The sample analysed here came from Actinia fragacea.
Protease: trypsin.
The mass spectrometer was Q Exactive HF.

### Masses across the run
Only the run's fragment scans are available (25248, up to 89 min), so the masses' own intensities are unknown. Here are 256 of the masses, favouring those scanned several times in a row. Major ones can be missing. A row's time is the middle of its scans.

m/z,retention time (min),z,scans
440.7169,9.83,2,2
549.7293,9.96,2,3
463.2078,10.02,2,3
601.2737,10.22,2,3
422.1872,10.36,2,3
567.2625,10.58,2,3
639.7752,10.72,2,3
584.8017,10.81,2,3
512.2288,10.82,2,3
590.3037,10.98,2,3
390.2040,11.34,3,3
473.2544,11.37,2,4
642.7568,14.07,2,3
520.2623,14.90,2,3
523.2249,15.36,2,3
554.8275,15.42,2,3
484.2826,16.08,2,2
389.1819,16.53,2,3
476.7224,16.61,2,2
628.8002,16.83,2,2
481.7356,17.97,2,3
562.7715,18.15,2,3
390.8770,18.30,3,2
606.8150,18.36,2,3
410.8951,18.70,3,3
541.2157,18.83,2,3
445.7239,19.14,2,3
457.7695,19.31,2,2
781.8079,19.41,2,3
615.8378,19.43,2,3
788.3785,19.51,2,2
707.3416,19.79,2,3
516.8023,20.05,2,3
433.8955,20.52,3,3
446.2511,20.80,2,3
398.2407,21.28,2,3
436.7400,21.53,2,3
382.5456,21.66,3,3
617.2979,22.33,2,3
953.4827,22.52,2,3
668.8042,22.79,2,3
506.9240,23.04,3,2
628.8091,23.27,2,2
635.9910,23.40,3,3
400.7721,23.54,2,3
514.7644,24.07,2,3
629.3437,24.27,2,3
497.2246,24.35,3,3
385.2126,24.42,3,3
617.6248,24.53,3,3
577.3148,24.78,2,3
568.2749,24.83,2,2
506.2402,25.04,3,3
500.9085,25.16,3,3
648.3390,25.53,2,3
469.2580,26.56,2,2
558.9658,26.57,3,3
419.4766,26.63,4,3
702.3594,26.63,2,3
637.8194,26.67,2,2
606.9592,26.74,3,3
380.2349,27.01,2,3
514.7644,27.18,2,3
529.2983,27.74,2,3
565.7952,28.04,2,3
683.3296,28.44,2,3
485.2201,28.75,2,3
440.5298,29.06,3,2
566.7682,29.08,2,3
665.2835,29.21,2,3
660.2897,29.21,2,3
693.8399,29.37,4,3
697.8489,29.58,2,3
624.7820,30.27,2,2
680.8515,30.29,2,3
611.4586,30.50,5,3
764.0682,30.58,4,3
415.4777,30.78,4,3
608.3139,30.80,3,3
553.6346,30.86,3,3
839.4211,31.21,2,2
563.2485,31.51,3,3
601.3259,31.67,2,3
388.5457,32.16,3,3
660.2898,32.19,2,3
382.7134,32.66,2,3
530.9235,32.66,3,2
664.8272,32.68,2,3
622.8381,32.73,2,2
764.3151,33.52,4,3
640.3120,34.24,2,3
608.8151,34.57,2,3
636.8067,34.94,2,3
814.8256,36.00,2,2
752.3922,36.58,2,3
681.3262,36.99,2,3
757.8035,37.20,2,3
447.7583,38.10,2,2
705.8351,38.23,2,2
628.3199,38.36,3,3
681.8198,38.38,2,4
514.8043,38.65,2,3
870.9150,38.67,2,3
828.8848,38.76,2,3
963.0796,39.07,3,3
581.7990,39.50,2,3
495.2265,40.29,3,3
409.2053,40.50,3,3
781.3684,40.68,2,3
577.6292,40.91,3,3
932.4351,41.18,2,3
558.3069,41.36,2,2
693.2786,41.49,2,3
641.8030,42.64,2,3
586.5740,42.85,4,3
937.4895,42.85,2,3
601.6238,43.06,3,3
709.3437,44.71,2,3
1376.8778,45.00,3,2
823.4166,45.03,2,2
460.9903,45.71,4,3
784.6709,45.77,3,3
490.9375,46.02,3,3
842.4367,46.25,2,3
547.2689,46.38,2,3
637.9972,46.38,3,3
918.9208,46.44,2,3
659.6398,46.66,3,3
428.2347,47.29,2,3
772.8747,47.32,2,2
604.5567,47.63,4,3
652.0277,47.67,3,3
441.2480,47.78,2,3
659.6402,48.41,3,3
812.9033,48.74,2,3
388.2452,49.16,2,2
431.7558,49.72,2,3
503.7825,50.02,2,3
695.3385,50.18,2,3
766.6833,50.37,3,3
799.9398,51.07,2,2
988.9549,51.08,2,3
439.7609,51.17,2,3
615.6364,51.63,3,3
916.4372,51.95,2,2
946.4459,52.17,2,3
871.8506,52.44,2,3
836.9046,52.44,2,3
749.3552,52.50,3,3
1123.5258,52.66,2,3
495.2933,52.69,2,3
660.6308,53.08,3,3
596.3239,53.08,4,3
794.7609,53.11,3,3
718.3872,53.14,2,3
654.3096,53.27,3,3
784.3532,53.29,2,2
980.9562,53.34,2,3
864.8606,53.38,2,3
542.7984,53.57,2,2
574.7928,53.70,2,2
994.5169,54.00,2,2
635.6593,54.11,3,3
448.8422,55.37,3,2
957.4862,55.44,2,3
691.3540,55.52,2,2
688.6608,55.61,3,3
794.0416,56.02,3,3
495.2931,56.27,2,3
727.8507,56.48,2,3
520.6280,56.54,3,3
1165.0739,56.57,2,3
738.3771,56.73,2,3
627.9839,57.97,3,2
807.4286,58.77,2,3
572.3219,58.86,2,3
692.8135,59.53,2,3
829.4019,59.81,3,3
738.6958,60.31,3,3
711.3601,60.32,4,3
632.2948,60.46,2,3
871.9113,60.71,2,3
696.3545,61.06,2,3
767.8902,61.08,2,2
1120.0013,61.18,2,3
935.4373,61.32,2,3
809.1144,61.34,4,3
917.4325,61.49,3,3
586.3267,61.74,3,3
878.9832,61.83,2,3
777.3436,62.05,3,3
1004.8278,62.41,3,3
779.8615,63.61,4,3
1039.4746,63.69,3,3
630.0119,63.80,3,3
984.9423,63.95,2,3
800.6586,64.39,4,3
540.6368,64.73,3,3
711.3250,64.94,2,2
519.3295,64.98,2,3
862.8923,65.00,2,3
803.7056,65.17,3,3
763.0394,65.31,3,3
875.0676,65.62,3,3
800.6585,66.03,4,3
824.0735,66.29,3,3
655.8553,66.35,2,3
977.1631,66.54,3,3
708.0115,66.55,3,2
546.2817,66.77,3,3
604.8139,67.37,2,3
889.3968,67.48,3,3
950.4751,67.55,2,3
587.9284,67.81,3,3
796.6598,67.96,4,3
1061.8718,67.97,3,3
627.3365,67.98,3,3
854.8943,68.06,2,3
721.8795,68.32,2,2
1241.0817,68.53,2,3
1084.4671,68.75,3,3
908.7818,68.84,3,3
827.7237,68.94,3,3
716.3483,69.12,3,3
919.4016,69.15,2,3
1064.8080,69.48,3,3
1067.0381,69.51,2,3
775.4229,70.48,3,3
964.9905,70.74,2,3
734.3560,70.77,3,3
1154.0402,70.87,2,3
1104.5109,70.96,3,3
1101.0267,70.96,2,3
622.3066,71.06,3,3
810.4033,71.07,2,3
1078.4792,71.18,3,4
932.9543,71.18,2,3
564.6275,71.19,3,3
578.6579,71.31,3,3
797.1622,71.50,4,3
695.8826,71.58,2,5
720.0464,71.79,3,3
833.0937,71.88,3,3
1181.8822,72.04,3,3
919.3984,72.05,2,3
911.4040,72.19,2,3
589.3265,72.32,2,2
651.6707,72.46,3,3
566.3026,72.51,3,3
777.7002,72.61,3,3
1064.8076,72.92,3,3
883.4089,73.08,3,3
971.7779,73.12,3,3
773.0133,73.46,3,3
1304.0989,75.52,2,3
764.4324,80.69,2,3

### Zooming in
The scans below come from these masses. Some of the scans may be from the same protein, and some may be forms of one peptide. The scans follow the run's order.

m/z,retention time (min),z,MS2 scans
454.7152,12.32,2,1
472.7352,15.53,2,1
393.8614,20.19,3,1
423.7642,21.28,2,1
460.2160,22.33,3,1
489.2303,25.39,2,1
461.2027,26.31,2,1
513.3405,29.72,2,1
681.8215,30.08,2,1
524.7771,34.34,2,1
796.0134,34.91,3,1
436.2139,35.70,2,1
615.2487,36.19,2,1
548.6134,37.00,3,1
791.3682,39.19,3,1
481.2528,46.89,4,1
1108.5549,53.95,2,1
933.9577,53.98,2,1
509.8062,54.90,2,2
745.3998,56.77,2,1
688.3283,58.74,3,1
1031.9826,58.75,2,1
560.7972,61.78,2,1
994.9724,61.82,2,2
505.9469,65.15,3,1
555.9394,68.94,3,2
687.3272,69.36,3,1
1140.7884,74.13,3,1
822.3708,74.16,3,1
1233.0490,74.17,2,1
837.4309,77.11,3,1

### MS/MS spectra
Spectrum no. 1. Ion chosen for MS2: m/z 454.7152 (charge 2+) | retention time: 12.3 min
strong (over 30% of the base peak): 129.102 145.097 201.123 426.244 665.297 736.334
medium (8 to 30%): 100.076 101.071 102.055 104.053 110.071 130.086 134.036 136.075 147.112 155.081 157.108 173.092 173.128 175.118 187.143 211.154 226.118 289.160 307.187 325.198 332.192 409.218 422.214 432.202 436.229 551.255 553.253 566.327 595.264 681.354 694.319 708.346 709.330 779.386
Annotated peaks:
175.12,y(1) +R
289.16,y(2) +N
436.23,y(3) +F
551.26,y(4) +D
665.30,y(5) +N
736.33,y(6) +A
173.09,b(2) +AT
157.11,y(1)-H2O
155.08,b(2)-H2O
226.12,b(3)-H2O
145.10,a(2)
Interpretation: ATANDFNR 0.99
From: Engulfment and cell motility protein 1-like (LOC116297419, A0A6P8I177, Actinia tenebrosa)

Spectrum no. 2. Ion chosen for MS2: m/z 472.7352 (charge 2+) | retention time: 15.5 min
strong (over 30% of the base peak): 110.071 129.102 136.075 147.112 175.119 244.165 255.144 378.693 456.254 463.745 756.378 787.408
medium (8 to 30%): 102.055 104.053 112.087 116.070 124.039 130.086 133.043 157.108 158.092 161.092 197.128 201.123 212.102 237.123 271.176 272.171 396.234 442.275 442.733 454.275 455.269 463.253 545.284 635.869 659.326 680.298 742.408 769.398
Annotated peaks:
175.12,y(1) +R
272.17,y(2) +P
545.28,y(4) +C[Carbamidomethyl]I
659.33,y(5) +N
756.38,y(6) +P
378.69,y(6)^2
157.11,y(1)-H2O
158.09,y(1)-NH3
255.14,y(2)-NH3
161.09,a(2)
112.09,R-NH3 immonium
133.04,C(cam) immonium
Interpretation: TSPNC[Carbamidomethyl]IPR 0.99
From: Phosphofurin acidic cluster sorting protein 2-like (LOC116294415, A0A6P8HYY0, Actinia tenebrosa)

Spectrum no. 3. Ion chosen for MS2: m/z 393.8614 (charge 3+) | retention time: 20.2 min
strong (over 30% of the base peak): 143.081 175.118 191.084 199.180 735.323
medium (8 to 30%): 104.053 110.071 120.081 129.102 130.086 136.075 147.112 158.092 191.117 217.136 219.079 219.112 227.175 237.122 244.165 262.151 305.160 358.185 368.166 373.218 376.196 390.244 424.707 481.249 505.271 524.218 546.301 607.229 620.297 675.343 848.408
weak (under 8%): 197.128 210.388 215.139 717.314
Annotated peaks:
147.11,y(1) +K
390.24,y(3) +SR
505.27,y(4) +D
620.30,y(5) +D
735.32,y(6) +D
368.17,y(6)^2
848.41,y(7) +I
424.71,y(7)^2
481.25,y(8)^2 +L
219.08,b(2) +SM
129.10,y(1)-H2O
130.09,y(1)-NH3
373.22,y(3)-NH3
717.31,y(6)-H2O
191.08,a(2)
104.05,M immonium
Interpretation: SMLIDDDSRK 0.99
From: Band 4.1-like protein 1 isoform X1 (LOC116298809, A0A6P8IC53, Actinia tenebrosa)

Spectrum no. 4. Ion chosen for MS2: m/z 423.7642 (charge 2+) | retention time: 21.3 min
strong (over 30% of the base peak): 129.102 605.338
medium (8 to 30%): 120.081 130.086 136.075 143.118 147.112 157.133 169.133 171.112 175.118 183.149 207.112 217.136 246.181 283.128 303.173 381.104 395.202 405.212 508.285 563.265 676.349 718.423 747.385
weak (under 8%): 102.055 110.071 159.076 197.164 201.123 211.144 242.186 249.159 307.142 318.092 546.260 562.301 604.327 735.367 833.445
Annotated peaks:
175.12,y(1) +R
395.20,y(3) +YG
508.29,y(4) +L
605.34,y(5) +P
303.17,y(5)^2
718.42,y(6) +L
242.19,b(2) +KL
136.08,Y immonium
Interpretation: KLPLYGR 0.99
From: Band 4.1-like protein 1 isoform X1 (LOC116298809, A0A6P8IC53, Actinia tenebrosa)

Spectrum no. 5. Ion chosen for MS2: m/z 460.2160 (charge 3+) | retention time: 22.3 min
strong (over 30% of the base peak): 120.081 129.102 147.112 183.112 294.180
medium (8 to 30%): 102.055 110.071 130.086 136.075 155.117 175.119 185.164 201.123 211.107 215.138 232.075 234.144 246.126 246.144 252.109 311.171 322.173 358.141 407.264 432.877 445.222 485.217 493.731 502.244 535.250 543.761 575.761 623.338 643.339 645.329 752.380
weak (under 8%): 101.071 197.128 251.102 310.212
Annotated peaks:
147.11,y(1) +K
294.18,y(2) +F
407.26,y(3) +L
623.34,y(5) +SE
752.38,y(6) +E
445.22,y(7)^2 +H
502.24,y(8)^2 +N
575.76,y(9)^2 +M[Oxidation]
129.10,y(1)-H2O
130.09,y(1)-NH3
493.73,y(8)-NH3^2
543.76,y(9)-CH4SO^2
211.11,b(2)-H2O
358.14,b(3)-H2O
102.06,a(1)
201.12,a(2)
252.11,int NH
110.07,H immonium
120.08,F immonium
Interpretation: EVM[Oxidation]NHESELFK 0.99
From: Gelsolin-like protein 1 (LOC116300251, A0A6P8IEX9, Actinia tenebrosa)

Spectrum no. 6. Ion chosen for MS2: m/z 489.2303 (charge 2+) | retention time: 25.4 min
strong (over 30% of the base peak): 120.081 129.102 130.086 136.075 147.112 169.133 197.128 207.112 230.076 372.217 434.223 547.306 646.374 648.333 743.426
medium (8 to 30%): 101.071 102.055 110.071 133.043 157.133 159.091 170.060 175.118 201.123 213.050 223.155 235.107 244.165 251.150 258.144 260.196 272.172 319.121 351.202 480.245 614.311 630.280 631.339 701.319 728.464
Annotated peaks:
147.11,y(1) +K
631.34,y(5)
129.10,y(1)-H2O
130.09,y(1)-NH3
258.14,y(2)-NH3
614.31,y(5)-NH3
133.04,a(1)
319.12,a(2)
101.07,Q immonium
159.09,W immonium
Interpretation: C[Carbamidomethyl]WQDLQK 0.90
From: Homogentisate 1,2-dioxygenase (LOC116303950, A0A6P8IQS8, Actinia tenebrosa)

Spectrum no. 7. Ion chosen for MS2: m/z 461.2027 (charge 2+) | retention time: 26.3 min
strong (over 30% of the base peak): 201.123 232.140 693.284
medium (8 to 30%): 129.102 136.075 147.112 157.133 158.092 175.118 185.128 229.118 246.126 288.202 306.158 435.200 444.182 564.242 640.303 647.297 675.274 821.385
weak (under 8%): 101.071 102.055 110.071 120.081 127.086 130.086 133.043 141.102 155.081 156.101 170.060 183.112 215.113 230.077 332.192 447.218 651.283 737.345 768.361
Annotated peaks:
175.12,y(1) +R
306.16,y(2) +M
435.20,y(3) +E
564.24,y(4) +E
693.28,y(5) +E
229.12,b(2) +DI
158.09,y(1)-NH3
675.27,y(5)-H2O
201.12,a(2)
102.06,E immonium
Interpretation: DIEEEMR 0.95
From: Tropomyosin-2-like (LOC116301538, A0A6P8IIC1, Actinia tenebrosa)

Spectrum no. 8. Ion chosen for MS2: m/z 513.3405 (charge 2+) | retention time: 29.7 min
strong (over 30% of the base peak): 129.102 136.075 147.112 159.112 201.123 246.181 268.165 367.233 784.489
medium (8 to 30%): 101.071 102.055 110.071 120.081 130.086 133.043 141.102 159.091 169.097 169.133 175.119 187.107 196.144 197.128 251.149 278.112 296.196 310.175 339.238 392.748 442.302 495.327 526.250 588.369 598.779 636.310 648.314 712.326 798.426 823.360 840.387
Annotated peaks:
147.11,y(1) +K
588.37,y(5)
784.49,y(7) +PV
392.75,y(7)^2
339.24,b(3) +KLP
129.10,y(1)-H2O
130.09,y(1)-NH3
101.07,Q immonium
Interpretation: KLPVLQVTK 0.95
From: Nucleolin-like (LOC116289661, A0A6P8HIJ3, Actinia tenebrosa)

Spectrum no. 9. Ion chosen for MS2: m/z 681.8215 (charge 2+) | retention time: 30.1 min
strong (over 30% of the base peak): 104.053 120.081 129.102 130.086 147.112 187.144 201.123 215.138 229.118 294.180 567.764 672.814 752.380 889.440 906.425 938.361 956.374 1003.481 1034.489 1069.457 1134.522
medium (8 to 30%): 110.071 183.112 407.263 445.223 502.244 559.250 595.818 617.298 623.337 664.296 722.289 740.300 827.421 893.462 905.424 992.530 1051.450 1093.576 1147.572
Against scan 5, this peptide measures about 16.00 Da lighter. Shared peaks include that scan's y(1), y(2), y(3), y(5), y(6), y(7)^2 and y(8)^2. Shifted by that mass, divided by the ion's charge: scan 5's y(9)^2 to 567.76.
Annotated peaks:
147.11,y(1) +K
294.18,y(2) +F
407.26,y(3) +L
623.34,y(5) +SE
752.38,y(6) +E
889.44,y(7) +H
445.22,y(7)^2
1003.48,y(8) +N
502.24,y(8)^2
1134.52,y(9) +M
567.76,y(9)^2
617.30,y(10)^2 +V
229.12,b(2) +EV
740.30,b(6)
956.37,b(8) +SE
1069.46,b(9) +L
129.10,y(1)-H2O
130.09,y(1)-NH3
559.25,y(9)-NH3^2
722.29,b(6)-H2O
938.36,b(8)-H2O
1051.45,b(9)-H2O
201.12,a(2)
672.81,prec-H2O^2
104.05,M immonium
110.07,H immonium
120.08,F immonium
Interpretation: EVMNHESELFK 0.99
From: Gelsolin-like protein 1 (LOC116300251, A0A6P8IEX9, Actinia tenebrosa)

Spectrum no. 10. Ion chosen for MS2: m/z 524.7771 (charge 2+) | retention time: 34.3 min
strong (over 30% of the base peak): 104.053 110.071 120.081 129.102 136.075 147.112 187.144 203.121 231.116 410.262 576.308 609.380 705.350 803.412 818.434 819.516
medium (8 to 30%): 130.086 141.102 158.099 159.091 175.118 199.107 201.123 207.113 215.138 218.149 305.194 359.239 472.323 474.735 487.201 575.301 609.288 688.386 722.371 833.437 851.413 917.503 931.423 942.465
Annotated peaks:
175.12,y(1) +R
576.31,y(5)
705.35,y(6) +E
818.43,y(7) +I
917.50,y(8) +V
231.12,b(2) +MV
203.12,a(2)
104.05,M immonium
Interpretation: MVIENLSSR 0.99
From: Serine/arginine-rich splicing factor 6-like (LOC116293609, A0A6P8HMH8, Actinia tenebrosa)

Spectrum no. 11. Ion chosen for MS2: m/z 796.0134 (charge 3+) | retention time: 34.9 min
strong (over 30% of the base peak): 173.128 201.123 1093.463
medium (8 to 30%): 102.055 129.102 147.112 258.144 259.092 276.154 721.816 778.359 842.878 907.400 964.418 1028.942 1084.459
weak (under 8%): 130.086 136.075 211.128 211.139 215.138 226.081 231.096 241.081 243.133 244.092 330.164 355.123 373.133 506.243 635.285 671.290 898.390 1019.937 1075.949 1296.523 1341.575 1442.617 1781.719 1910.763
Annotated peaks:
147.11,y(1) +K
276.15,y(2) +E
506.24,y(4) +TE
635.29,y(5) +E
1341.58,y(10)
671.29,y(10)^2
1442.62,y(11) +T
721.82,y(11)^2
778.36,y(12)^2 +I
842.88,y(13)^2 +E
907.40,y(14)^2 +E
964.42,y(15)^2 +N
1028.94,y(16)^2 +E
1093.46,y(17)^2 +E
201.12,b(2) +SL
330.16,b(3) +E
129.10,y(1)-H2O
130.09,y(1)-NH3
258.14,y(2)-H2O
898.39,y(14)-H2O^2
1019.94,y(16)-H2O^2
1084.46,y(17)-H2O^2
173.13,a(2)
215.14,int IT
226.08,int EN-H2O
231.10,int ET
241.08,int EE-H2O
243.13,int LE
244.09,int EN
259.09,int EE
355.12,int EEN-H2O
373.13,int EEN
102.06,E immonium
136.08,Y immonium
Interpretation: SLEENEEITYEREEETEEK 0.90
From: Tropomyosin-2-like (LOC116301538, A0A6P8IIC1, Actinia tenebrosa)

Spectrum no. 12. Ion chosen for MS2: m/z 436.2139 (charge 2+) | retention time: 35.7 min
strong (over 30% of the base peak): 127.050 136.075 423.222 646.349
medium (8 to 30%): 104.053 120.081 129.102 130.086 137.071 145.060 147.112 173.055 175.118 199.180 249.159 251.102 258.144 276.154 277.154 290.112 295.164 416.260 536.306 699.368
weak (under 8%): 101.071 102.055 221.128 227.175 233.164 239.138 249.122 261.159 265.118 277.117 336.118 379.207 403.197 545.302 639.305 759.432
Annotated peaks:
147.11,y(1) +K
276.15,y(2) +E
423.22,y(3) +F
536.31,y(4) +L
699.37,y(5) +Y
173.06,b(2) +GD
336.12,b(3) +Y
129.10,y(1)-H2O
130.09,y(1)-NH3
258.14,y(2)-H2O
145.06,a(2)
233.16,int LF-CO
249.12,int FE-CO
249.16,int YL-CO
261.16,int LF
277.12,int FE
277.15,int YL
102.06,E immonium
120.08,F immonium
136.08,Y immonium
Interpretation: GDYLFEK 0.99
From: Band 4.1-like protein 1 isoform X1 (LOC116298809, A0A6P8IC53, Actinia tenebrosa)

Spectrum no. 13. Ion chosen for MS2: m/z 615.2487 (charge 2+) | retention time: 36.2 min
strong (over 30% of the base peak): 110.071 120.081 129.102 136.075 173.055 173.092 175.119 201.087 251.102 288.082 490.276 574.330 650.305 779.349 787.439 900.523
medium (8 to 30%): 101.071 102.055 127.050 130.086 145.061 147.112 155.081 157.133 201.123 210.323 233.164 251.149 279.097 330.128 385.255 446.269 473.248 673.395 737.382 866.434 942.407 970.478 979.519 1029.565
Annotated peaks:
175.12,y(1) +R
490.28,y(4) +PFA
650.31,y(5) +C[Carbamidomethyl]
779.35,y(6) +E
942.41,y(7) +Y
173.06,b(2) +GD
288.08,b(3) +D
473.25,y(4)-NH3
145.06,a(2)
251.10,int DY-CO
279.10,int DY
102.06,E immonium
120.08,F immonium
136.08,Y immonium
Interpretation: GDDYEC[Carbamidomethyl]PFAR 0.99
From: Engulfment and cell motility protein 1-like (LOC116297419, A0A6P8I177, Actinia tenebrosa)

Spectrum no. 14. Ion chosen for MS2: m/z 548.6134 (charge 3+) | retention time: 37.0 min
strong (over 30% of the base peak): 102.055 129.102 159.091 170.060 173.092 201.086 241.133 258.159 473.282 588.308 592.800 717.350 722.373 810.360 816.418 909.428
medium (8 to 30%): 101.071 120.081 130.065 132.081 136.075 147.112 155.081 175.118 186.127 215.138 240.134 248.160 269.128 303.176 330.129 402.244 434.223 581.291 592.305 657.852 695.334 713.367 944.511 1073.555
Annotated peaks:
175.12,y(1) +R
303.18,y(2) +Q
402.24,y(3) +V
473.28,y(4) +A
588.31,y(5) +D
717.35,y(6) +E
816.42,y(7) +V
944.51,y(8) +K
1073.56,y(9) +E
657.85,y(11)^2 +LQ
722.37,y(12)^2 +E
201.09,b(2) +AE
330.13,b(3) +E
592.31,y(10)-H2O^2
592.80,y(10)-NH3^2
713.37,y(12)-H2O^2
173.09,a(2)
101.07,Q immonium
102.06,E immonium
Interpretation: AEELQEKVEDAVQR 0.99
From: Tropomyosin-2-like (LOC116301538, A0A6P8IIC1, Actinia tenebrosa)
Likely also present: WVDNFGETK/2 at m/z 548.26, with y(1) 147.11, y(2) 248.16, y(4) 434.22, y(5) 581.29, y(6) 695.33, y(7) 810.36, y(8) 909.43

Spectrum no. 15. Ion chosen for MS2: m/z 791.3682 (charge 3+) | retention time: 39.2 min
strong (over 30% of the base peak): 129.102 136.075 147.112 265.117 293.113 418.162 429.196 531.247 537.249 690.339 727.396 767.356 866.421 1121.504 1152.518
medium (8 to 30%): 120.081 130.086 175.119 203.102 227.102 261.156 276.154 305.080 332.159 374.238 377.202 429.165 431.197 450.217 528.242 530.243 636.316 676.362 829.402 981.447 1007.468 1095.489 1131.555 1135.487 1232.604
Annotated peaks:
147.11,y(1) +K
276.15,y(2) +E
450.22,y(4) +SS
537.25,y(5) +S
636.32,y(6) +V
767.36,y(7) +M
866.42,y(8) +V
981.45,y(9) +D
1095.49,y(10) +N
1152.52,y(11) +G
293.11,b(2) +YE
1007.47,b(8)
1121.50,b(9) +N
129.10,y(1)-H2O
130.09,y(1)-NH3
1135.49,y(11)-NH3
265.12,a(2)
136.08,Y immonium
Interpretation: YELTKQEDNVGNDVMVSSSEK 0.99
From: Endothelin-converting enzyme 1-like (LOC116288204, A0A6P8HDV5, Actinia tenebrosa)

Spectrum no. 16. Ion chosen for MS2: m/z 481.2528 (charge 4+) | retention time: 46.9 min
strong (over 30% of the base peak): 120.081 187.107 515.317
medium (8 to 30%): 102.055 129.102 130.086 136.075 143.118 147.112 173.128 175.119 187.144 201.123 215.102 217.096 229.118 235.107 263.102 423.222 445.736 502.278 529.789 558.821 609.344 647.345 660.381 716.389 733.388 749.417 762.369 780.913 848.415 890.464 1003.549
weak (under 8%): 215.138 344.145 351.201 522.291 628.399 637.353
Annotated peaks: nothing assigned
Interpretation: no peptide assigned

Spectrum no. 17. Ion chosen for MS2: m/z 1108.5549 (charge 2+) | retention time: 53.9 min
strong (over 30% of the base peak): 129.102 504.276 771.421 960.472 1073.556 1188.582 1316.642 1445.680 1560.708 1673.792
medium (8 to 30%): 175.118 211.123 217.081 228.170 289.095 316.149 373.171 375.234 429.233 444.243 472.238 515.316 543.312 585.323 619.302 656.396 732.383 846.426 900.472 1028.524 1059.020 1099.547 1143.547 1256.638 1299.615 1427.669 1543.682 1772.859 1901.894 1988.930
Annotated peaks:
175.12,y(1) +R
375.23,y(3) +SL
504.28,y(4) +E
619.30,y(5) +D
732.38,y(6) +L
846.43,y(7) +N
960.47,y(8) +N
1073.56,y(9) +I
1188.58,y(10) +D
1316.64,y(11) +Q
1445.68,y(12) +E
1560.71,y(13) +D
1673.79,y(14) +L
1772.86,y(15) +V
1901.89,y(16) +E
1988.93,y(17) +S
1059.02,y(18)^2 +K
228.17,b(2) +VK
444.24,b(4) +SE
543.31,b(5) +V
656.40,b(6) +L
771.42,b(7) +D
900.47,b(8) +E
1028.52,b(9) +Q
1143.55,b(10) +D
1256.64,b(11) +I
1299.62,y(11)-NH3
1427.67,y(12)-H2O
1543.68,y(13)-NH3
515.32,a(5)
1099.55,prec-H2O^2
217.08,int SE
316.15,int SEV
429.23,int SEVL
Interpretation: VKSEVLDEQDINNLDESLR 0.99
From: Gelsolin-like protein 1 (LOC116300251, A0A6P8IEX9, Actinia tenebrosa)

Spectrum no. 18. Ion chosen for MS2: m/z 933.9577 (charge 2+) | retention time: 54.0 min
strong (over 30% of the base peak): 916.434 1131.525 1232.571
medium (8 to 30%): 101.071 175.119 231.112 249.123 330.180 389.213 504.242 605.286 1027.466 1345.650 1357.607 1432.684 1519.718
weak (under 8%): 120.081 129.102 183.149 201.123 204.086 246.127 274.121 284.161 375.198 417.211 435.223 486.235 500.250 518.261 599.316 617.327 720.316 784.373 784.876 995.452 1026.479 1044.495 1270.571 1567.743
Annotated peaks:
175.12,y(1) +R
389.21,y(3) +VD
504.24,y(4) +D
605.29,y(5) +T
720.32,y(6) +D
916.43,y(8) +PV
1044.50,y(9) +Q
1131.53,y(10) +S
1232.57,y(11) +T
1345.65,y(12) +L
1432.68,y(13) +S
1519.72,y(14) +S
249.12,b(2) +FT
435.22,b(4) +VS
1026.48,y(9)-H2O
1027.47,y(9)-NH3
231.11,b(2)-H2O
330.18,b(3)-H2O
417.21,b(4)-H2O
617.33,b(6)-H2O
201.12,int TV
101.07,Q immonium
120.08,F immonium
Interpretation: FTVSSLTSQPVDTDVDR 0.99
From: Phosphofurin acidic cluster sorting protein 2-like (LOC116294415, A0A6P8HYY0, Actinia tenebrosa)

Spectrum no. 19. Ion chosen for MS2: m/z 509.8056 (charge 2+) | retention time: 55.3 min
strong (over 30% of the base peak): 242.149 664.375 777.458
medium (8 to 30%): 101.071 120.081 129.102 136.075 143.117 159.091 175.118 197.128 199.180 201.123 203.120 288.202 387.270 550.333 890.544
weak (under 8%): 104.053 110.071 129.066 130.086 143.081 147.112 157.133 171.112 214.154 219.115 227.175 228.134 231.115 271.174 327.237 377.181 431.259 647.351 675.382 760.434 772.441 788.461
Annotated peaks:
175.12,y(1) +R
288.20,y(2) +I
387.27,y(3) +V
550.33,y(4) +Y
664.38,y(5) +N
777.46,y(6) +L
890.54,y(7) +L
129.07,b(2) +GA
242.15,b(3) +L
271.17,y(2)-NH3
647.35,y(5)-NH3
760.43,y(6)-NH3
101.07,a(2)
214.15,a(3)
199.18,int LL-CO
227.18,int LL
228.13,int LN
377.18,int NYV
136.08,Y immonium
Interpretation: GALLNYVIR 0.99
From: Engulfment and cell motility protein 1-like (LOC116297419, A0A6P8I177, Actinia tenebrosa)

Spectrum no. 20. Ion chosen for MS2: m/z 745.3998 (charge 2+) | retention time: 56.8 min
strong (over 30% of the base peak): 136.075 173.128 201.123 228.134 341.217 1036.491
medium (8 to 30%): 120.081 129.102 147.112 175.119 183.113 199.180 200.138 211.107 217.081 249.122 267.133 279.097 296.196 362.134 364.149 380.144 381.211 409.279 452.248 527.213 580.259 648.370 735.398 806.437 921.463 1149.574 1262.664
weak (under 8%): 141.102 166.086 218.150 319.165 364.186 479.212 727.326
Annotated peaks:
147.11,y(1) +K
218.15,y(2) +A
381.21,y(3) +Y
452.25,y(4) +A
648.37,y(6) +PV
735.40,y(7) +S
806.44,y(8) +A
921.46,y(9) +D
1036.49,y(10) +D
1149.57,y(11) +I
1262.66,y(12) +L
228.13,b(2) +LN
341.22,b(3) +L
129.10,y(1)-H2O
201.12,y(2)-NH3
364.19,y(3)-NH3
211.11,b(2)-NH3
200.14,a(2)
136.08,Y immonium
Interpretation: LNLIDDASPVAYAK 0.99
From: Xaa-Pro aminopeptidase 1-like (LOC116292260, A0A6P8HRT1, Actinia tenebrosa)

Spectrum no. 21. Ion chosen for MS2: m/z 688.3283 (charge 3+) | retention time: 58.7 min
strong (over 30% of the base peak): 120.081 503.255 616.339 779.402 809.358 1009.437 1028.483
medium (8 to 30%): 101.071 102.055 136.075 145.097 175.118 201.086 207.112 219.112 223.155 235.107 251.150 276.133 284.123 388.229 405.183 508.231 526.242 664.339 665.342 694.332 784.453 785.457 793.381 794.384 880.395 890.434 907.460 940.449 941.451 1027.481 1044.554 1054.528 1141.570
Annotated peaks:
175.12,y(1) +R
388.23,y(3) +NV
503.26,y(4) +D
616.34,y(5) +L
779.40,y(6) +Y
907.46,y(7) +Q
1054.53,y(8) +F
251.15,b(2) +HI
526.24,b(5) +GMS
694.33,b(7) +PA
809.36,b(8) +D
405.18,b(8)^2
880.40,b(9) +A
1009.44,b(10) +E
890.43,y(7)-NH3
508.23,b(5)-H2O
223.16,a(2)
201.09,int AE
276.13,int FQ
284.12,int PAD
101.07,Q immonium
102.06,E immonium
120.08,F immonium
136.08,Y immonium
Interpretation: HIGMSPADAEFQYLDNVR 0.99
From: Band 4.1-like protein 1 isoform X1 (LOC116298809, A0A6P8IC53, Actinia tenebrosa)
Likely also present: FSLSFETQYPR/2 at m/z 687.84, with b(2) 235.11, y(5) 664.34, y(6) 793.38, y(7) 940.45, y(8) 1027.48

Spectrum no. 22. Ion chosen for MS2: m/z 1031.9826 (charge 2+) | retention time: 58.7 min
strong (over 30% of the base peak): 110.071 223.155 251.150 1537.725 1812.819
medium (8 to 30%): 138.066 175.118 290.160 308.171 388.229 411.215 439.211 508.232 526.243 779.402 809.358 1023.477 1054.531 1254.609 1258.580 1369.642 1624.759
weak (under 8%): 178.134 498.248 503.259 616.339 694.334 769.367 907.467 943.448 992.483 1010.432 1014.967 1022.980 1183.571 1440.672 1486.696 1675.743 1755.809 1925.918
Same neutral mass as scan 21, in a different charge state and at about the same time. Recurring here: scan 21's b(8), y(1), y(3), y(4), y(5), y(6), y(7) and y(8).
Annotated peaks:
175.12,y(1) +R
388.23,y(3) +NV
503.26,y(4) +D
616.34,y(5) +L
779.40,y(6) +Y
907.47,y(7) +Q
1054.53,y(8) +F
1183.57,y(9) +E
1254.61,y(10) +A
1369.64,y(11) +D
1440.67,y(12) +A
1537.73,y(13) +P
769.37,y(13)^2
1624.76,y(14) +S
1755.81,y(15) +M
1812.82,y(16) +G
1925.92,y(17) +I
251.15,b(2) +HI
308.17,b(3) +G
439.21,b(4) +M
526.24,b(5) +S
694.33,b(7) +PA
809.36,b(8) +D
1675.74,b(15)
290.16,b(3)-H2O
508.23,b(5)-H2O
223.16,a(2)
411.22,a(4)
498.25,a(5)
1022.98,prec-H2O^2
1023.48,prec-NH3^2
110.07,H immonium
Interpretation: HIGMSPADAEFQYLDNVR 0.99
From: Band 4.1-like protein 1 isoform X1 (LOC116298809, A0A6P8IC53, Actinia tenebrosa)

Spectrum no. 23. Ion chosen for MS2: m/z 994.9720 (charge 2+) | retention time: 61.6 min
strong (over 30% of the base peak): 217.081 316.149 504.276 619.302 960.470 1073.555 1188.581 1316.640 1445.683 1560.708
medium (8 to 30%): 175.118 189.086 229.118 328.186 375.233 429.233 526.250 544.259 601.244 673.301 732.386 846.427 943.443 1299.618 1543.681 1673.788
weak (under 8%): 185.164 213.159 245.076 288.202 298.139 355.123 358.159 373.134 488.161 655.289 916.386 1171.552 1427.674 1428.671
Compared with scan 17, this peptide measures about 227.17 Da lighter. The peaks in common include scan 17's y(7), y(8), y(9), y(10), y(11), y(12), y(13) and y(14). Moved by the same mass: that scan's b(4) to 217.08 (b(2) here), b(5) to 316.15 (b(3) here), b(6) to 429.23 (b(4) here), b(7) to 544.26 (b(5) here), b(8) to 673.30 (b(6) here).
Annotated peaks:
175.12,y(1) +R
288.20,y(2) +L
375.23,y(3) +S
504.28,y(4) +E
619.30,y(5) +D
732.39,y(6) +L
846.43,y(7) +N
960.47,y(8) +N
1073.56,y(9) +I
1188.58,y(10) +D
1316.64,y(11) +Q
1445.68,y(12) +E
1560.71,y(13) +D
1673.79,y(14) +L
217.08,b(2) +SE
316.15,b(3) +V
429.23,b(4) +L
544.26,b(5) +D
673.30,b(6) +E
916.39,b(8) +QD
943.44,y(8)-NH3
1171.55,y(10)-NH3
1299.62,y(11)-NH3
1427.67,y(12)-H2O
1543.68,y(13)-NH3
298.14,b(3)-H2O
526.25,b(5)-H2O
655.29,b(6)-H2O
189.09,a(2)
185.16,int VL-CO
213.16,int VL
229.12,int EV
245.08,int DE
328.19,int VLD
355.12,int DEQ-H2O
358.16,int LDE
373.13,int DEQ
488.16,int DEQD
1428.67,y(12)-H2O 13C
Interpretation: SEVLDEQDINNLDESLR 0.99
From: Gelsolin-like protein 1 (LOC116300251, A0A6P8IEX9, Actinia tenebrosa)

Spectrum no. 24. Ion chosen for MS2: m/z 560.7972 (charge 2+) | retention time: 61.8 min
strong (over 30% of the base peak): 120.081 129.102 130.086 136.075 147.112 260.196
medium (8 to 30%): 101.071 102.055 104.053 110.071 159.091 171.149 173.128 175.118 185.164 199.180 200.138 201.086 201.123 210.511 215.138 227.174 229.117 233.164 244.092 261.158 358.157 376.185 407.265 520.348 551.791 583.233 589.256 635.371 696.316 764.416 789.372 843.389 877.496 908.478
Annotated peaks:
147.11,y(1) +K
260.20,y(2) +I
407.27,y(3) +F
520.35,y(4) +I
635.37,y(5) +D
764.42,y(6) +E
877.50,y(7) +L
244.09,b(2) +QD
129.10,y(1)-H2O
130.09,y(1)-NH3
583.23,b(5)-H2O
696.32,b(6)-H2O
843.39,b(7)-H2O
101.07,a(1)
551.79,prec-H2O^2
201.12,int DL-CO
229.12,int DL
233.16,int IF-CO
261.16,int IF
358.16,int DLE
376.19,int DIF
102.06,E immonium
120.08,F immonium
Interpretation: QDLEDIFIK 0.99
From: Nuclear receptor coactivator 5-like (LOC116305568, A0A6P8IVQ4, Actinia tenebrosa)

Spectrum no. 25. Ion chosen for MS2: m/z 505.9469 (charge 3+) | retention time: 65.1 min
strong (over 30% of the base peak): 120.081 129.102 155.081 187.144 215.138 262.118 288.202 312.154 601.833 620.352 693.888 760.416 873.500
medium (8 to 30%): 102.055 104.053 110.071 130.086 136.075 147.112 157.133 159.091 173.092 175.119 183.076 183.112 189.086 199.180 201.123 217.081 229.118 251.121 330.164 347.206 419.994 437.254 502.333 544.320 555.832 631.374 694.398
Annotated peaks:
147.11,y(1) +K
502.33,y(4) +LNK
631.37,y(5) +E
760.42,y(6) +E
873.50,y(7) +L
437.25,y(7)^2
544.32,y(9)^2 +TI
601.83,y(10)^2 +D
693.89,y(12)^2 +AL
129.10,y(1)-H2O
130.09,y(1)-NH3
183.08,b(2)-H2O
102.06,a(1)
173.09,a(2)
312.15,int LDT-H2O
330.16,int LDT
Interpretation: EALDTILEELNKK 0.99
From: Vacuolar protein-sorting-associated protein 25 (LOC116294673, A0A6P8HZS5, Actinia tenebrosa)

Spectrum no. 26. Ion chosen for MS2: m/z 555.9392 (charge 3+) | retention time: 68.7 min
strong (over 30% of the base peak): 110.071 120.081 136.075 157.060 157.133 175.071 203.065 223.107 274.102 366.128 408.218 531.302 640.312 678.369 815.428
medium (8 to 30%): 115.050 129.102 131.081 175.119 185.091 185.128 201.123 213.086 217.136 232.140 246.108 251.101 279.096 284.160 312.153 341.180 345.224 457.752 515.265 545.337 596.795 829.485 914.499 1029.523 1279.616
Annotated peaks:
175.12,y(1) +R
232.14,y(2) +G
345.22,y(3) +I
531.30,y(4) +W
678.37,y(5) +F
815.43,y(6) +H
408.22,y(6)^2
914.50,y(7) +V
457.75,y(7)^2
1029.52,y(8) +D
515.27,y(8)^2
596.80,y(9)^2 +Y
1279.62,y(10) +S
640.31,y(10)^2
203.07,b(2) +SD
274.10,b(3) +A
175.07,a(2)
246.11,a(3)
157.13,int AL-CO
185.13,int AL
201.12,int LS
223.11,int SY-CO
251.10,int SY
279.10,int YD
366.13,int SYD
110.07,H immonium
120.08,F immonium
136.08,Y immonium
Interpretation: SDALSYDVHFWIGR 0.99
From: Gelsolin-like protein 1 (LOC116300251, A0A6P8IEX9, Actinia tenebrosa)

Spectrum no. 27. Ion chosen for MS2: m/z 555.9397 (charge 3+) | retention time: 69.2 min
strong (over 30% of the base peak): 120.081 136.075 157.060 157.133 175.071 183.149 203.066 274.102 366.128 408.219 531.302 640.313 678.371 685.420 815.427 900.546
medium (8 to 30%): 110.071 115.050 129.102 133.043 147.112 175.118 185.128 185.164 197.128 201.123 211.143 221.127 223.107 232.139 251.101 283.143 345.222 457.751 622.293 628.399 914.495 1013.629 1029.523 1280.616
Same precursor as scan 26. Shared peaks include that scan's y(4), y(5), y(6), y(6)^2, y(7), y(7)^2, y(8) and y(10)^2.
Annotated peaks:
175.12,y(1) +R
232.14,y(2) +G
345.22,y(3) +I
531.30,y(4) +W
678.37,y(5) +F
815.43,y(6) +H
408.22,y(6)^2
914.50,y(7) +V
457.75,y(7)^2
1029.52,y(8) +D
640.31,y(10)^2 +SY
203.07,b(2) +SD
274.10,b(3) +A
175.07,a(2)
157.13,int AL-CO
185.13,int AL
201.12,int LS
223.11,int SY-CO
251.10,int SY
366.13,int SYD
110.07,H immonium
120.08,F immonium
136.08,Y immonium
Interpretation: SDALSYDVHFWIGR 0.99
From: Gelsolin-like protein 1 (LOC116300251, A0A6P8IEX9, Actinia tenebrosa)

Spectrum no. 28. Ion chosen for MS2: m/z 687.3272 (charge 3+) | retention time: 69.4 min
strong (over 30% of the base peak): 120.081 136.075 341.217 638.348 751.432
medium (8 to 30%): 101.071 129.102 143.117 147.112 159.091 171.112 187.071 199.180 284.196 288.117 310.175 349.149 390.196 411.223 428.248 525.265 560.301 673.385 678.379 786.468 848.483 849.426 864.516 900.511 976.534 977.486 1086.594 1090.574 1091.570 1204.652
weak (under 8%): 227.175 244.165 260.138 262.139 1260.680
Annotated peaks:
147.11,y(1) +K
310.18,y(2) +Y
411.22,y(3) +T
525.27,y(4) +N
638.35,y(5) +L
751.43,y(6) +I
864.52,y(7) +I
349.15,b(3) +YGQ
129.10,y(1)-H2O
199.18,int II-CO
227.18,int II
341.22,int ILN
101.07,Q immonium
120.08,F immonium
136.08,Y immonium
Interpretation: YGQFYDGDSYIILNTYK 0.99
From: Gelsolin-like protein 1 (LOC116300251, A0A6P8IEX9, Actinia tenebrosa)

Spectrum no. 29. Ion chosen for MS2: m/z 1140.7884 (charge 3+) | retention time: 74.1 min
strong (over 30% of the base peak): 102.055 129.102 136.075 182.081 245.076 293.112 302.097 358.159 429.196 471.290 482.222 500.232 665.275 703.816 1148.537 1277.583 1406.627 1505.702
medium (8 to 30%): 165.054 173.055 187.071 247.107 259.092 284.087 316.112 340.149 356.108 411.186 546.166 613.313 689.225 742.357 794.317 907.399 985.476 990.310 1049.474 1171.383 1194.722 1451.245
Annotated peaks:
182.08,y(1) +Y
1171.38,y(10)
245.08,b(2) +ED
358.16,b(3) +L
429.20,b(4) +A
500.23,b(5) +A
613.31,b(6) +L
742.36,b(7) +E
985.48,b(9) +KD
1148.54,b(10) +Y
1277.58,b(11) +E
1406.63,b(12) +E
703.82,b(12)^2
1505.70,b(13) +V
293.11,y(2)-H2O
340.15,b(3)-H2O
411.19,b(4)-H2O
482.22,b(5)-H2O
102.06,a(1)
173.06,int GD
187.07,int AD
259.09,int EE
284.09,int DEG-H2O
302.10,int DEG
316.11,int DAE
136.08,Y immonium
Interpretation: EDLAALEKDYEEVGVDSADAEGEEEDEGDEY 0.90
From: Tubulin alpha chain (LOC116300990, A0A6P8IGD7, Actinia tenebrosa)

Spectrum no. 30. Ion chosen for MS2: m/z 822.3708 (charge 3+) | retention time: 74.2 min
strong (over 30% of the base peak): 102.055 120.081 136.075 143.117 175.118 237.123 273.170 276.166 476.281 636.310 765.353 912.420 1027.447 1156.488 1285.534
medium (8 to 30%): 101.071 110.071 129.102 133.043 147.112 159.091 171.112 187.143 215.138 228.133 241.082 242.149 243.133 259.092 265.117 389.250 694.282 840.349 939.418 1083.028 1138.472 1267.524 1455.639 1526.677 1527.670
Annotated peaks:
175.12,y(1) +R
276.17,y(2) +T
389.25,y(3) +I
476.28,y(4) +S
636.31,y(5) +C[Carbamidomethyl]
765.35,y(6) +E
912.42,y(7) +F
1027.45,y(8) +D
1156.49,y(9) +E
1285.53,y(10) +E
1455.64,y(12) +GL
1526.68,y(13) +A
265.12,b(2) +TY
840.35,b(7)
939.42,b(8) +V
1138.47,y(9)-H2O
1267.52,y(10)-H2O
694.28,b(6)-H2O
237.12,a(2)
143.12,int VA-CO
171.11,int VA
187.14,int IT-CO
215.14,int IT
228.13,int VQ
241.08,int EE-H2O
242.15,int AGL
243.13,int LE
259.09,int EE
101.07,Q immonium
102.06,E immonium
120.08,F immonium
133.04,C(cam) immonium
136.08,Y immonium
1527.67,y(13) 13C
Interpretation: TYSC[Carbamidomethyl]TVQVAGLEEDFEC[Carbamidomethyl]SITR 0.99
From: Band 4.1-like protein 1 isoform X1 (LOC116298809, A0A6P8IC53, Actinia tenebrosa)

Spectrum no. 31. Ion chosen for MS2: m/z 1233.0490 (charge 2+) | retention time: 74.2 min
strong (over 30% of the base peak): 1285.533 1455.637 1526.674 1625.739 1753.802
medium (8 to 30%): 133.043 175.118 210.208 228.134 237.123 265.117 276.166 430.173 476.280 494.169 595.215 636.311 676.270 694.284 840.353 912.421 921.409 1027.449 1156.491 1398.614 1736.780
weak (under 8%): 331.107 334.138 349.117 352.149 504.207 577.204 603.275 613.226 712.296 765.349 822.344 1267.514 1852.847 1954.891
Same neutral mass as scan 30, at another charge and at about the same time. Recurring here: that scan's y(5), y(6), y(7), y(8), y(9), y(10), y(12) and y(13).
Annotated peaks:
175.12,y(1) +R
276.17,y(2) +T
476.28,y(4) +SI
636.31,y(5) +C[Carbamidomethyl]
765.35,y(6) +E
912.42,y(7) +F
1027.45,y(8) +D
1156.49,y(9) +E
1285.53,y(10) +E
1398.61,y(11) +L
1455.64,y(12) +G
1526.67,y(13) +A
1625.74,y(14) +V
1753.80,y(15) +Q
265.12,b(2) +TY
352.15,b(3) +S
613.23,b(5) +C[Carbamidomethyl]T
712.30,b(6) +V
840.35,b(7) +Q
1267.51,y(10)-H2O
1736.78,y(15)-NH3
334.14,b(3)-H2O
494.17,b(4)-H2O
595.22,b(5)-H2O
694.28,b(6)-H2O
822.34,b(7)-H2O
921.41,b(8)-H2O
237.12,a(2)
228.13,int VQ
331.11,int SC[Carbamidomethyl]T-H2O
349.12,int SC[Carbamidomethyl]T
133.04,C(cam) immonium
Interpretation: TYSC[Carbamidomethyl]TVQVAGLEEDFEC[Carbamidomethyl]SITR 0.99
From: Band 4.1-like protein 1 isoform X1 (LOC116298809, A0A6P8IC53, Actinia tenebrosa)

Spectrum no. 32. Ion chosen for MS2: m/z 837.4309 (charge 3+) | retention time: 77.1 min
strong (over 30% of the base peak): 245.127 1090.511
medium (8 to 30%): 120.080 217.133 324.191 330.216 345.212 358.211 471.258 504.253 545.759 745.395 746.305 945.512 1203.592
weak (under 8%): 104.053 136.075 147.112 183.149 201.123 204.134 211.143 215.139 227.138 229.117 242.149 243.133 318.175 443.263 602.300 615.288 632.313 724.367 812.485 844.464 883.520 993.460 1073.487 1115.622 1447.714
Annotated peaks:
147.11,y(1) +K
204.13,y(2) +G
318.18,y(3) +N
504.25,y(4) +W
632.31,y(5) +Q
745.40,y(6) +I
844.46,y(7) +V
945.51,y(8) +T
1115.62,y(10) +GL
615.29,y(5)-NH3
1203.59,y(22)-NH3^2
104.05,M immonium
136.08,Y immonium
Interpretation: SSISNGDVYLIDMGLTVIQWNGK 0.90
From: Gelsolin-like protein 1 (LOC116300251, A0A6P8IEX9, Actinia tenebrosa)

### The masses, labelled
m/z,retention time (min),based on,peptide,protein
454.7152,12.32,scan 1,ATANDFNR,Engulfment and cell motility protein 1-like (A0A6P8I177)
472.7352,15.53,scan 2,TSPNC[Carbamidomethyl]IPR,Phosphofurin acidic cluster sorting protein 2-like (A0A6P8HYY0)
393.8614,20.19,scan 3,SMLIDDDSRK,Band 4.1-like protein 1 isoform X1 (A0A6P8IC53)
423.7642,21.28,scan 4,KLPLYGR,Band 4.1-like protein 1 isoform X1 (A0A6P8IC53)
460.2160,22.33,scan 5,EVM[Oxidation]NHESELFK,Gelsolin-like protein 1 (A0A6P8IEX9)
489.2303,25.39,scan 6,C[Carbamidomethyl]WQDLQK,"Homogentisate 1,2-dioxygenase (A0A6P8IQS8)"
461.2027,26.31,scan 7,DIEEEMR,Tropomyosin-2-like (A0A6P8IIC1)
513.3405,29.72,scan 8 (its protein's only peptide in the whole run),KLPVLQVTK,Nucleolin-like (A0A6P8HIJ3) (rests on one peptide)
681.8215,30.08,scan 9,EVMNHESELFK,Gelsolin-like protein 1 (A0A6P8IEX9)
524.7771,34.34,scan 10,MVIENLSSR,Serine/arginine-rich splicing factor 6-like (A0A6P8HMH8)
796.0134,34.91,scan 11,SLEENEEITYEREEETEEK,Tropomyosin-2-like (A0A6P8IIC1)
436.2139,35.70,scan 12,GDYLFEK,Band 4.1-like protein 1 isoform X1 (A0A6P8IC53)
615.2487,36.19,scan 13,GDDYEC[Carbamidomethyl]PFAR,Engulfment and cell motility protein 1-like (A0A6P8I177)
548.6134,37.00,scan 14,AEELQEKVEDAVQR,Tropomyosin-2-like (A0A6P8IIC1)
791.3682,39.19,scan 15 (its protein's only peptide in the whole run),YELTKQEDNVGNDVMVSSSEK,Endothelin-converting enzyme 1-like (A0A6P8HDV5) (rests on one peptide)
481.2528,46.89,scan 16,no label,-
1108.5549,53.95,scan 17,VKSEVLDEQDINNLDESLR,Gelsolin-like protein 1 (A0A6P8IEX9)
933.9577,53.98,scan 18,FTVSSLTSQPVDTDVDR,Phosphofurin acidic cluster sorting protein 2-like (A0A6P8HYY0)
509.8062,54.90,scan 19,GALLNYVIR,Engulfment and cell motility protein 1-like (A0A6P8I177)
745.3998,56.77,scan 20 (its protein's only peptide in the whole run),LNLIDDASPVAYAK,Xaa-Pro aminopeptidase 1-like (A0A6P8HRT1) (rests on one peptide)
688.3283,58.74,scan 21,HIGMSPADAEFQYLDNVR,Band 4.1-like protein 1 isoform X1 (A0A6P8IC53)
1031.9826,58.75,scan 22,HIGMSPADAEFQYLDNVR,Band 4.1-like protein 1 isoform X1 (A0A6P8IC53)
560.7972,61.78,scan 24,QDLEDIFIK,Nuclear receptor coactivator 5-like (A0A6P8IVQ4)
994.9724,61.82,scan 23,SEVLDEQDINNLDESLR,Gelsolin-like protein 1 (A0A6P8IEX9)
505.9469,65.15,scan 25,EALDTILEELNKK,Vacuolar protein-sorting-associated protein 25 (A0A6P8HZS5)
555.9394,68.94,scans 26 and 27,SDALSYDVHFWIGR,Gelsolin-like protein 1 (A0A6P8IEX9)
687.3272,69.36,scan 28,YGQFYDGDSYIILNTYK,Gelsolin-like protein 1 (A0A6P8IEX9)
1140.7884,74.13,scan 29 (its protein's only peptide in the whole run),EDLAALEKDYEEVGVDSADAEGEEEDEGDEY,Tubulin alpha chain (A0A6P8IGD7) (rests on one peptide)
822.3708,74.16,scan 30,TYSC[Carbamidomethyl]TVQVAGLEEDFEC[Carbamidomethyl]SITR,Band 4.1-like protein 1 isoform X1 (A0A6P8IC53)
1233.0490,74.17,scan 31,TYSC[Carbamidomethyl]TVQVAGLEEDFEC[Carbamidomethyl]SITR,Band 4.1-like protein 1 isoform X1 (A0A6P8IC53)
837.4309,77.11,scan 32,SSISNGDVYLIDMGLTVIQWNGK,Gelsolin-like protein 1 (A0A6P8IEX9)

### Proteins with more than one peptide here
- Scans 1, 13 and 19: 3 peptides of Engulfment and cell motility protein 1-like (LOC116297419, A0A6P8I177, Actinia tenebrosa). These scans cover residues 258-266, 389-398 and 456-463 of its 704 residues.
- Scans 2 and 18: 2 peptides of Phosphofurin acidic cluster sorting protein 2-like (LOC116294415, A0A6P8HYY0, Actinia tenebrosa). These scans cover residues 37-44 and 169-185 of its 850 residues.
- Scans 3, 4, 12, 21, 22, 30 and 31: 5 peptides of Band 4.1-like protein 1 isoform X1 (LOC116298809, A0A6P8IC53, Actinia tenebrosa). These scans cover residues 6-26, 30-36, 173-197 and 352-361 of its 439 residues.
- Scans 5, 9, 17, 23, 26, 27, 28 and 32: 6 peptides of Gelsolin-like protein 1 (LOC116300251, A0A6P8IEX9, Actinia tenebrosa). These scans cover residues 66-82, 87-100, 130-140, 189-211 and 236-254 of its 369 residues.
- Scans 7, 11 and 14: 3 peptides of Tropomyosin-2-like (LOC116301538, A0A6P8IIC1, Actinia tenebrosa). These scans cover residues 150-163, 166-184 and 229-235 of its 245 residues.